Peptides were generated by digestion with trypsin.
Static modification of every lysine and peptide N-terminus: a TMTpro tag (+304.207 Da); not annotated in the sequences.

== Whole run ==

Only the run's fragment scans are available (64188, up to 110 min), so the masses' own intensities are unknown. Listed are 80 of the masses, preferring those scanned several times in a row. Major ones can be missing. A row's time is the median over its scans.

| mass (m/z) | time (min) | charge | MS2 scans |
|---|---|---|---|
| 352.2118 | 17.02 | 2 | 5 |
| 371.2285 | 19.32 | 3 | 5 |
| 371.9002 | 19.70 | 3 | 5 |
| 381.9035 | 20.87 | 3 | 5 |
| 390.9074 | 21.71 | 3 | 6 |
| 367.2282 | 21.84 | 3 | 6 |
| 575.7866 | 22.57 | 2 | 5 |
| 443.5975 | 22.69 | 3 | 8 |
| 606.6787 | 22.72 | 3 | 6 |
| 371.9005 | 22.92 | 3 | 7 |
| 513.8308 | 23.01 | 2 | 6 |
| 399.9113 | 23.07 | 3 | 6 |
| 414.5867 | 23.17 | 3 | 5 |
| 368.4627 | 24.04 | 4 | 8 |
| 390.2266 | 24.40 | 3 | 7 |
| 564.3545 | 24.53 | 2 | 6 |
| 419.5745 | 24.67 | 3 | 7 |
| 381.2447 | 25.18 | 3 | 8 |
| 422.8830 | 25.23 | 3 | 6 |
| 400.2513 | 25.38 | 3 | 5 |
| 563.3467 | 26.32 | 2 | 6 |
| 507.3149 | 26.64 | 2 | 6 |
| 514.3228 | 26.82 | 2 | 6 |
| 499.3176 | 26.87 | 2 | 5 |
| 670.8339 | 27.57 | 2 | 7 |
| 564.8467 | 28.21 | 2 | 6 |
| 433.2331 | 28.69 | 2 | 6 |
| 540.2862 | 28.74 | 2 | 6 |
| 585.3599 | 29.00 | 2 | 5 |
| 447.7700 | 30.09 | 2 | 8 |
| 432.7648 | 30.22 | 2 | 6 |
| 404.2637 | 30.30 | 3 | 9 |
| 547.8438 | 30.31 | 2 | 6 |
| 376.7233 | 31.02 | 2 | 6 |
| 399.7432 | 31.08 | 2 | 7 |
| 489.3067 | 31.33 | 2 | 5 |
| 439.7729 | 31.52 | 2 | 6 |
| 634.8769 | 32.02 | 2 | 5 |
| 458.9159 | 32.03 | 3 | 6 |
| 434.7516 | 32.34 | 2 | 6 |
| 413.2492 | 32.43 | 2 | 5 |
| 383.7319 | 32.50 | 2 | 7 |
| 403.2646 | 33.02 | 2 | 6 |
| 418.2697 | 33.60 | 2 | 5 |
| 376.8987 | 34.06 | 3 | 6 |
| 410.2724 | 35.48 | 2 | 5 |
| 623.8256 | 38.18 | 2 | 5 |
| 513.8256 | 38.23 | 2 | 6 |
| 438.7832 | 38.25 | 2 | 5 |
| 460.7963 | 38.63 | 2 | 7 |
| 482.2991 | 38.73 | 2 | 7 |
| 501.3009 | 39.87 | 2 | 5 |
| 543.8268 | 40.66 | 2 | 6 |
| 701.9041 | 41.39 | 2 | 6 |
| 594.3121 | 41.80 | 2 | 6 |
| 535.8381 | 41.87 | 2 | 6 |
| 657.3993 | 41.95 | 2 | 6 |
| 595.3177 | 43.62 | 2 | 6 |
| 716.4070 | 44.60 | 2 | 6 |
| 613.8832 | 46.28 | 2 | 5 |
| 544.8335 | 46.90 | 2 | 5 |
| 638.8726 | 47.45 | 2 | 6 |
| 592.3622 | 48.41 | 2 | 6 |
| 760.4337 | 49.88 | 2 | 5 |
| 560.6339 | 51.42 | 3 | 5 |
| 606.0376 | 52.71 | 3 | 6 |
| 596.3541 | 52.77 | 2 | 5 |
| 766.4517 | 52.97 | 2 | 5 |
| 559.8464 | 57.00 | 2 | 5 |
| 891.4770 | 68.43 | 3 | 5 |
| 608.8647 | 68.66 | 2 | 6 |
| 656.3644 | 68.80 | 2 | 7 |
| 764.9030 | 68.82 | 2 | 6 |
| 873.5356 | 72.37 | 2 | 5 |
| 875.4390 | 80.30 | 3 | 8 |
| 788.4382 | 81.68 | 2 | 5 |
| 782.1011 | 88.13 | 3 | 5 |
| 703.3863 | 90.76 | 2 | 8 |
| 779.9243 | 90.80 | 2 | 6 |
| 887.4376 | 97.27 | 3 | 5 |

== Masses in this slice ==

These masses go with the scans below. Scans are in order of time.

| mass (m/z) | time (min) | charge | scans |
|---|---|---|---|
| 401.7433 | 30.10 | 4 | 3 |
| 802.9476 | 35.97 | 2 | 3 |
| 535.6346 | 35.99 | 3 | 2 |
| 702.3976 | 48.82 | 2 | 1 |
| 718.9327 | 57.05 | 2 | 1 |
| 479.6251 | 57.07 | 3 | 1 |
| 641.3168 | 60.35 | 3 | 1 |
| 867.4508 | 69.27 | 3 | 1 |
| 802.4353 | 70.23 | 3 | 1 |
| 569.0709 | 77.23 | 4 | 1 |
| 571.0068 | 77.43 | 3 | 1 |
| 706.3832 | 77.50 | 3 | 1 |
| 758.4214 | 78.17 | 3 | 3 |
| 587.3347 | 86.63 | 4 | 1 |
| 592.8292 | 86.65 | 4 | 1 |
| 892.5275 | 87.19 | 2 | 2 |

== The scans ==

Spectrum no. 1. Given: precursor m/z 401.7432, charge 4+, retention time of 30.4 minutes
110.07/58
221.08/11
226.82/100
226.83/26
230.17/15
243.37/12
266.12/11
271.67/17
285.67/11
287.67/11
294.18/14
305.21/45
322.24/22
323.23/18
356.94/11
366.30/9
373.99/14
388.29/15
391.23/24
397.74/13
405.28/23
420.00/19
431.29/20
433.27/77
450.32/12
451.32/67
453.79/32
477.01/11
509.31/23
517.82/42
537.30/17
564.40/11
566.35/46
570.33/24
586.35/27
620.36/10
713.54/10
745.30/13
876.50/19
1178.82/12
Peaks accounted for: 433.27 b1, 451.32 y1, 110.07 imm(H), 305.21 cleaved tag, 517.82 y6++, 453.79 y5++, 586.35 y7++, 391.23 y7+++, 570.33 b2, 509.31 y6-NH3++, 405.28 a1, 285.67 b2++, 564.40 y2, 266.12 internal HQ
First choice: QHQADRLK
Chance of being right: 85%
Not ruled out: none

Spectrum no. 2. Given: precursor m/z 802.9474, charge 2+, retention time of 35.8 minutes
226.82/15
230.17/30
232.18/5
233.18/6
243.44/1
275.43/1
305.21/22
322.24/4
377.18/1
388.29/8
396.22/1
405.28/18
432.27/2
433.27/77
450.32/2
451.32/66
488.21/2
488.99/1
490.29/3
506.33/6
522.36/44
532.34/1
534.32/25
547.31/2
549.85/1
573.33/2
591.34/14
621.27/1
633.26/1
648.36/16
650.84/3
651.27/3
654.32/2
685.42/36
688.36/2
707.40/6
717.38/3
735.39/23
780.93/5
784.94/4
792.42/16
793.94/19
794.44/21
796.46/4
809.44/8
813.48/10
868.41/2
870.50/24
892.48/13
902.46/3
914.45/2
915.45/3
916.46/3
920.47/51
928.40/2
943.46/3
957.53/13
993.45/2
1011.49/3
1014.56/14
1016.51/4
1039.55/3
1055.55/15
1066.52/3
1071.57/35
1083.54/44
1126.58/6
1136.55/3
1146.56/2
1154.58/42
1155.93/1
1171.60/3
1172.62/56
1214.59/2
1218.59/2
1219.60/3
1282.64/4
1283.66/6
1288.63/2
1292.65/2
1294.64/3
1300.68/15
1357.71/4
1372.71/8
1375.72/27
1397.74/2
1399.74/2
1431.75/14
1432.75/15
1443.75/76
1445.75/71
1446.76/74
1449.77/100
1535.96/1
Peaks accounted for: 433.27 b1, 451.32 y1, 1172.62 y9, 920.47 b7, 522.36 y2, 1083.54 b8, 1154.58 b9, 685.42 y3, 1071.57 y8, 534.32 b2, 870.50 y5, 735.39 b5, 305.21 cleaved tag, 794.44 p-NH3++, 793.94 p-H2O++, 405.28 a1, 792.42 b6, 648.36 b4, 1055.55 a8, 1014.56 y7, 591.34 b3, 892.48 a7, 957.53 y6, 813.48 y4, 506.33 a2, 1126.58 a9, 707.40 a5, 796.46 y4-NH3, 1066.52 b8-NH3, 902.46 b7-H2O, 717.38 b5-H2O, 573.33 b3-H2O
First choice: QTGGSGQYAK
Chance of being right: 99%
Not ruled out: none

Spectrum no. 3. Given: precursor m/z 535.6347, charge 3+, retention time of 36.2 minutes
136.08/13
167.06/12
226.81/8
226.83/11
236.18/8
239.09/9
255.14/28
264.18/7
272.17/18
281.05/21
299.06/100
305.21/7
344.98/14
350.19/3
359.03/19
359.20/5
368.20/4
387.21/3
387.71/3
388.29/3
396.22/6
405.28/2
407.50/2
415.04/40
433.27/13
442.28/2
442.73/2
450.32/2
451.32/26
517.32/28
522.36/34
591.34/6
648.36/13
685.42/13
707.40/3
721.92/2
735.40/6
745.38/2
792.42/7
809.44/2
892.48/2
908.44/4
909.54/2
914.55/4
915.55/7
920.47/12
The same neutral mass as scan 2, at another charge and at about the same time. Recurring here: scan 2's b3, b4, b5, b6, b7, y1, y2 and y3.
Peaks accounted for: 522.36 y2, 451.32 y1, 136.08 imm(Y), 433.27 b1, 685.42 y3, 648.36 b4, 920.47 b7, 305.21 cleaved tag, 792.42 b6, 591.34 b3, 735.40 b5, 707.40 a5, 892.48 a7, 405.28 a1
First choice: QTGGSGQYAK
Chance of being right: 99%
Not ruled out: none

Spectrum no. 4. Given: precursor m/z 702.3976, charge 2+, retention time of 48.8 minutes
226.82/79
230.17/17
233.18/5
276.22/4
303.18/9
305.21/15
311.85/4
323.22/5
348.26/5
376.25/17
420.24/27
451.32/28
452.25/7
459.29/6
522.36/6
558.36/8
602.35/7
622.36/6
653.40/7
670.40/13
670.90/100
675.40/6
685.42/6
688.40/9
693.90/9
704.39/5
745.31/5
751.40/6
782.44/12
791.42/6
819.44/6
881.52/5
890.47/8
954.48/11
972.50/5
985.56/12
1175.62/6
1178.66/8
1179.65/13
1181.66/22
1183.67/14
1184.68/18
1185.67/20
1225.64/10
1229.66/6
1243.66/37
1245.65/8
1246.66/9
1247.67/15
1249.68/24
Peaks accounted for: 451.32 y1, 305.21 cleaved tag, 670.40 p-CH4SO++, 782.44 y4, 693.90 p-NH3++, 558.36 b3-CH4SO, 653.40 y3, 452.25 b1, 459.29 b2-CH4SO, 522.36 y2, 622.36 b3, 751.40 b4, 881.52 y5
First choice: M(ox)AVEMAK
Chance of being right: 90%
Not ruled out: none

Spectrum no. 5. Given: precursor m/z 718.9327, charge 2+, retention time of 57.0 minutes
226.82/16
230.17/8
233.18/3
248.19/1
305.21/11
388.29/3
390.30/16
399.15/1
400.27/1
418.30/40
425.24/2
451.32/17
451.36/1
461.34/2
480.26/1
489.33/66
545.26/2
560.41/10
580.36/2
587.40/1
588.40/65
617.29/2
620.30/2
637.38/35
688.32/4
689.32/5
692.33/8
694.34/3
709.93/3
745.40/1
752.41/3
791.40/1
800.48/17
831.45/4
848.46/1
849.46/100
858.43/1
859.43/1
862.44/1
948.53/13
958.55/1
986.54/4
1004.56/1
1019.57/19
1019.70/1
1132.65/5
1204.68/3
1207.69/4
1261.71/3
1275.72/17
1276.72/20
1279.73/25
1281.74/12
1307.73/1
Peaks accounted for: 849.46 y5, 489.33 b2, 588.40 b3, 418.30 b1, 637.38 y3, 1019.57 y7, 800.48 b5, 451.32 y1, 390.30 a1, 948.53 y6, 305.21 cleaved tag, 560.41 a3, 831.45 y5-H2O, 986.54 b7, 752.41 y4, 709.93 p-H2O++, 580.36 y2, 425.24 y5++, 461.34 a2, 399.15 internal PDGE, 958.55 a7
First choice: IAVPDGEK
Chance of being right: 99%
Not ruled out: none

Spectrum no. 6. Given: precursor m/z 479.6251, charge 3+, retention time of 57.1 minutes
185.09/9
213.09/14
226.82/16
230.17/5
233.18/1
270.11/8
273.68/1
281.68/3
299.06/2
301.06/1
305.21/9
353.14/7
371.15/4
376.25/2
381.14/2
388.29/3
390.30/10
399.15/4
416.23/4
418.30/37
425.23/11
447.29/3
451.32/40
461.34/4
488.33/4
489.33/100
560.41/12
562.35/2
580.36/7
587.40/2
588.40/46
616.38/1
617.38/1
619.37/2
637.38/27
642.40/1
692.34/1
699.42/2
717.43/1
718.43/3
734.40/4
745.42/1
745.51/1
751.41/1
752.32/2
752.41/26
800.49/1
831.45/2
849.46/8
Same neutral mass as scan 5, at another charge and at about the same time. Recurring here: scan 5's b3, b5, y1, y2, y3, y4, y5 and y5++.
Peaks accounted for: 489.33 b2, 588.40 b3, 451.32 y1, 418.30 b1, 637.38 y3, 752.41 y4, 213.09 internal PD, 560.41 a3, 425.23 y5++, 390.30 a1, 185.09 internal PD-CO, 305.21 cleaved tag, 270.11 internal PDG, 849.46 y5, 580.36 y2, 734.40 y4-H2O, 461.34 a2, 416.23 y5-H2O++, 399.15 internal PDGE, 281.68 y2-H2O++, 562.35 y2-H2O, 831.45 y5-H2O, 619.37 y3-H2O, 800.49 b5
First choice: IAVPDGEK
Chance of being right: 99%
Not ruled out: none

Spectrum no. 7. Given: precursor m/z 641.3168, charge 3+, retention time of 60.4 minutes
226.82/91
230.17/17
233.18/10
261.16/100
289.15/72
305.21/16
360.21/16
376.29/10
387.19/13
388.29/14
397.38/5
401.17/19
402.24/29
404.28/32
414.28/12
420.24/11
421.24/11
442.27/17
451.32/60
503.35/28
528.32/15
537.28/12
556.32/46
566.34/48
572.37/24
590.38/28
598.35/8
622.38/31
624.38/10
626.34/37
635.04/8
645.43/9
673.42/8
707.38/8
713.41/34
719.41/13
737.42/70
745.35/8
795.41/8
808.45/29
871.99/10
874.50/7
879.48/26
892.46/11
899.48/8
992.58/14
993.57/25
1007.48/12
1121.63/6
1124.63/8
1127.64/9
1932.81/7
Peaks accounted for: 626.34 b3, 305.21 cleaved tag, 537.28 y4, 1007.48 y9, 892.46 y8, 598.35 a3, 707.38 y6
First choice: SSFM(ox)AADGQGLTFNR
Chance of being right: 90%
Not ruled out: none

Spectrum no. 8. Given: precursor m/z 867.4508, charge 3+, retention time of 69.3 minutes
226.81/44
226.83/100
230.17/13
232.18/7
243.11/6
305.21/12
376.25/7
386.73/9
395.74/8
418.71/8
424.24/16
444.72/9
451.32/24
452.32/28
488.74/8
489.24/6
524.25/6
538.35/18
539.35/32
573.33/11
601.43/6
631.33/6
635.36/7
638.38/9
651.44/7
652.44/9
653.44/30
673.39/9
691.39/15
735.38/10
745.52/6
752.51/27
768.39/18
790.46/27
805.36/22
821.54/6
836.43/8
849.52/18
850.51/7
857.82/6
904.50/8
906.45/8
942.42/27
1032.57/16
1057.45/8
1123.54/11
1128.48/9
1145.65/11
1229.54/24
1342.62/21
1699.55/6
Peaks accounted for: 942.42 y8, 790.46 b5, 1229.54 y11, 805.36 y7, 1342.62 y12, 1032.57 b8, 691.39 b4, 305.21 cleaved tag, 1145.65 b9, 673.39 b4-H2O, 1128.48 y10, 1057.45 y9, 904.50 b7, 376.25 b1, 243.11 internal GGQ
First choice: AVESVGGQLLITADHGNAEQMR
Chance of being right: 99%
Not ruled out: none

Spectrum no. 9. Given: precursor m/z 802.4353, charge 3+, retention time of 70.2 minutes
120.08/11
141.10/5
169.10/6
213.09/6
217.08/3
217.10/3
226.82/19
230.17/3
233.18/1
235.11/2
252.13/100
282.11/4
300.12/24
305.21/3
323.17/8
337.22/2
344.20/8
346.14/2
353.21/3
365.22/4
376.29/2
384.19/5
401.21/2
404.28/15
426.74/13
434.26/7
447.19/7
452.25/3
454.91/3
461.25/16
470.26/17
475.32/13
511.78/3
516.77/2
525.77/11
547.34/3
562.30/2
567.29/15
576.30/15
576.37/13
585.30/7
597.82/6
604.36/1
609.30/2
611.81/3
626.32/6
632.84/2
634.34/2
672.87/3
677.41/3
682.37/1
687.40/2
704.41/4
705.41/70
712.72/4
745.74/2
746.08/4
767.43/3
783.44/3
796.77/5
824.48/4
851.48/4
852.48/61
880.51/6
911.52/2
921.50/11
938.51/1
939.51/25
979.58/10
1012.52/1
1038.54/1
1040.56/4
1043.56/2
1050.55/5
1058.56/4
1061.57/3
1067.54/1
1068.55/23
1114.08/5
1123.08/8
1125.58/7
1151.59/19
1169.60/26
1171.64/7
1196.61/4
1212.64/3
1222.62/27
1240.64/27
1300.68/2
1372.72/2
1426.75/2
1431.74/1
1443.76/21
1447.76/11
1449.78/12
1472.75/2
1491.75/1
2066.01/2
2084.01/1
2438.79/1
Peaks accounted for: nothing assigned
First choice: none found
Some peaks fit a peptide that may have been co-isolated: ELGYLVPQPER, 2+, precursor 802.95. Ions: 401.21 y3, 547.34 b2, 604.36 b3, 626.32 y5, 767.43 b4, 880.51 b5, 979.58 b6, 1058.56 y9, 1171.64 y10

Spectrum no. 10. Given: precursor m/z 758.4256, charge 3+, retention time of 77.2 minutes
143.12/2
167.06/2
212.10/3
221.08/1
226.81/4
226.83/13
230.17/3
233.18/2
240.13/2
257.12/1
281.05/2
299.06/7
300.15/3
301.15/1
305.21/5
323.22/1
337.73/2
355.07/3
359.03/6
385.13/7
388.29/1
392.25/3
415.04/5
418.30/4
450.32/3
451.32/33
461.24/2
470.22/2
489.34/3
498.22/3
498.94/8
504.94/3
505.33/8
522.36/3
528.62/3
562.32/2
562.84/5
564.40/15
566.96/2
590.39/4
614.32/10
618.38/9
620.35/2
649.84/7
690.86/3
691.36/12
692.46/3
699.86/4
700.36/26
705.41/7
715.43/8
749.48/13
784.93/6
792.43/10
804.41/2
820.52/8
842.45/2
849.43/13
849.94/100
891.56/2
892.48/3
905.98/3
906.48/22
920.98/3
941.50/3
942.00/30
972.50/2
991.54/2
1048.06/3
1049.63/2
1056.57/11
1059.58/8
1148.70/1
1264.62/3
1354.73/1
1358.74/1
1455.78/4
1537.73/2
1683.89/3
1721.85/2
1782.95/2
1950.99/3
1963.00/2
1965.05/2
Peaks accounted for: 451.32 y1, 505.33 y6++, 705.41 b4, 784.93 y11++, 305.21 cleaved tag, 562.84 y7++, 590.39 b3, 1455.78 y10, 1264.62 b9, 392.25 b1, 941.50 y14++, 1683.89 y12, 620.35 y8++, 1782.95 y13, 842.45 y12++, 1354.73 y9
First choice: SVVDLTDDDIAAFRK
Chance of being right: 99%
Not ruled out: none

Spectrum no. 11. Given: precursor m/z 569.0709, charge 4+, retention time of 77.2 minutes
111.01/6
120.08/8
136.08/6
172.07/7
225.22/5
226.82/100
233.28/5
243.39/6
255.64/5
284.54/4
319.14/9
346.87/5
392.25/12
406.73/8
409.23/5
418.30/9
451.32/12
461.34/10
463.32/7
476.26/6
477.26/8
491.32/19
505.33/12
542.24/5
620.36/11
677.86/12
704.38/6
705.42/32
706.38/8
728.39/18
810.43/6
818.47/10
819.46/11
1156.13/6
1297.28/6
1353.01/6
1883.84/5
The same neutral mass as scan 10, at another charge and at about the same time. Recurring here: scan 10's b1, b4, y1, y6++ and y8++.
Peaks accounted for: 705.42 b4, 491.32 b2, 728.39 y10++, 451.32 y1, 392.25 b1, 677.86 y9++, 505.33 y6++, 620.36 y8++, 120.08 imm(F), 463.32 a2
First choice: SVVDLTDDDIAAFRK
Chance of being right: 99%
Not ruled out: none

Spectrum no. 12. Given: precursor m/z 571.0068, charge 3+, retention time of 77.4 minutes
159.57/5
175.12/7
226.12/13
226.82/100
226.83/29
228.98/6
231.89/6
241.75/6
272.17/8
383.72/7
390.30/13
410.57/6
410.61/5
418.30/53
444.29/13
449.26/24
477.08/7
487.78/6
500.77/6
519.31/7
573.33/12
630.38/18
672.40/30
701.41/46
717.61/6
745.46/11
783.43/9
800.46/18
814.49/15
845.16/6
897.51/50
Peaks accounted for: 418.30 b1, 897.51 y8, 701.41 b4, 672.40 y6, 449.26 y8++, 800.46 y7, 630.38 b3, 814.49 b5, 226.12 internal PQ, 390.30 a1, 444.29 y4, 573.33 y5, 783.43 y7-NH3, 175.12 y1
First choice: IPN(deam)ALPQVEGVIR
Chance of being right: 95%
Not ruled out: none

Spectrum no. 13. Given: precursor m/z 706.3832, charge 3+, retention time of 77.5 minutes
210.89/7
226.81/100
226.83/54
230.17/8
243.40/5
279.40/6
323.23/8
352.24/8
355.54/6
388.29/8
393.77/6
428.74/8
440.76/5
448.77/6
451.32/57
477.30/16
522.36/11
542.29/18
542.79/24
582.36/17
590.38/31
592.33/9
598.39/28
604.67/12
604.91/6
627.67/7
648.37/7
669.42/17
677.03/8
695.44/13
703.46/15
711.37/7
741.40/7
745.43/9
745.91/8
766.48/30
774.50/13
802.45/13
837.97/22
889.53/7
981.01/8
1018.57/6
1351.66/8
Peaks accounted for: 451.32 y1, 590.38 b3, 766.48 y4, 598.39 y2, 669.42 y3, 477.30 b2, 703.46 b4, 774.50 b5, 1351.66 b10, 889.53 b6, 1018.57 b7
First choice: TAILADESMDPAFK
Chance of being right: 99%
Not ruled out: none

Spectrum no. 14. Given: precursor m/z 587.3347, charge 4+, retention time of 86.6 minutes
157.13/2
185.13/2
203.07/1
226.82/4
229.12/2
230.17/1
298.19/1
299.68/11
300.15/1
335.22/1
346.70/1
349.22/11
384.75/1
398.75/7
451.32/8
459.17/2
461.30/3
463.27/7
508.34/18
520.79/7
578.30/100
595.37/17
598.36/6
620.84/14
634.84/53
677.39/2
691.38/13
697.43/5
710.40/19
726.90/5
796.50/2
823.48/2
Peaks accounted for: 578.30 b8++, 634.84 b9++, 710.40 y4, 508.34 y2, 595.37 y3, 691.38 b10++, 349.22 b4++, 299.68 b3++, 451.32 y1, 463.27 b6++, 398.75 b5++, 520.79 b7++, 598.36 b3, 726.90 b11++, 697.43 b4, 461.30 b2, 229.12 internal VE, 823.48 y5, 796.50 b5, 185.13 internal LA, 459.17 internal VEDD, 157.13 internal LA-CO, 300.15 internal ALD, 298.19 y3++, 203.07 internal DS, 346.70 y4-H2O++
First choice: GVHVVEDDLLAALDSGK
Chance of being right: 99%
Not ruled out: none

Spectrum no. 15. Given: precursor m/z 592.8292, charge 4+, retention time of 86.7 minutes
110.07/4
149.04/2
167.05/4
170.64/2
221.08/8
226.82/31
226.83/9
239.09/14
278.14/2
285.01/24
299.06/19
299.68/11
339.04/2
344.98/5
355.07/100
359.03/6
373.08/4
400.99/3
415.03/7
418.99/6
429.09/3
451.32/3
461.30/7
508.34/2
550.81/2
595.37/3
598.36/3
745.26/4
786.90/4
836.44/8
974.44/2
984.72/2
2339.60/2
Compared with scan 14, the neutral mass is about 21.98 Da heavier. Shared peaks include scan 14's b2, b3, b3++, y1, y2 and y3.
Peaks accounted for: 299.68 b3++, 836.44 y13++, 461.30 b2, 110.07 imm(H), 786.90 y12++, 451.32 y1, 598.36 b3, 595.37 y3, 508.34 y2, 550.81 y8++
First choice: GVHVVEDDLLAALDSGK with a sodium ion in place of a proton (+21.982 Da); the site is not settled
Chance of being right: 90%
Not ruled out: none

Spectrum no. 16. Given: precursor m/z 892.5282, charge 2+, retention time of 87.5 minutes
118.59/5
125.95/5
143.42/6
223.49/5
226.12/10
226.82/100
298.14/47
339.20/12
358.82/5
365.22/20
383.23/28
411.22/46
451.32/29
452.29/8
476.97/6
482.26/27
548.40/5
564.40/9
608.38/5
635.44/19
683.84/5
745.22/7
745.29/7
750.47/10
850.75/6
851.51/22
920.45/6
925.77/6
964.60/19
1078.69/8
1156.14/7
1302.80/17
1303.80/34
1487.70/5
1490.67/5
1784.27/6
Peaks accounted for: nothing assigned
First choice: none found

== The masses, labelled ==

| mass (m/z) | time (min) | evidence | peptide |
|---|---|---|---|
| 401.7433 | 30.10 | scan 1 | QHQADRLK |
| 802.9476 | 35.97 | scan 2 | QTGGSGQYAK |
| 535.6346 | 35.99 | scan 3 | QTGGSGQYAK |
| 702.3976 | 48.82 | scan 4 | M(ox)AVEMAK |
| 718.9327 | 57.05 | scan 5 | IAVPDGEK |
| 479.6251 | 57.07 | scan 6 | IAVPDGEK |
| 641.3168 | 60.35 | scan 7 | SSFM(ox)AADGQGLTFNR |
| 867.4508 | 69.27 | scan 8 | AVESVGGQLLITADHGNAEQMR |
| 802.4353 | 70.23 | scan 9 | unknown |
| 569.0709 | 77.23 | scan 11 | SVVDLTDDDIAAFRK |
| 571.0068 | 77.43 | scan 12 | IPN(deam)ALPQVEGVIR |
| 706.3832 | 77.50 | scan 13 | TAILADESMDPAFK |
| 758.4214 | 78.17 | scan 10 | SVVDLTDDDIAAFRK |
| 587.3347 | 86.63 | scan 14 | GVHVVEDDLLAALDSGK |
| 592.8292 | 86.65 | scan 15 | GVHVVEDDLLAALDSGK with a sodium ion in place of a proton (+21.982 Da); the site is not settled |
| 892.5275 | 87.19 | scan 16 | unknown |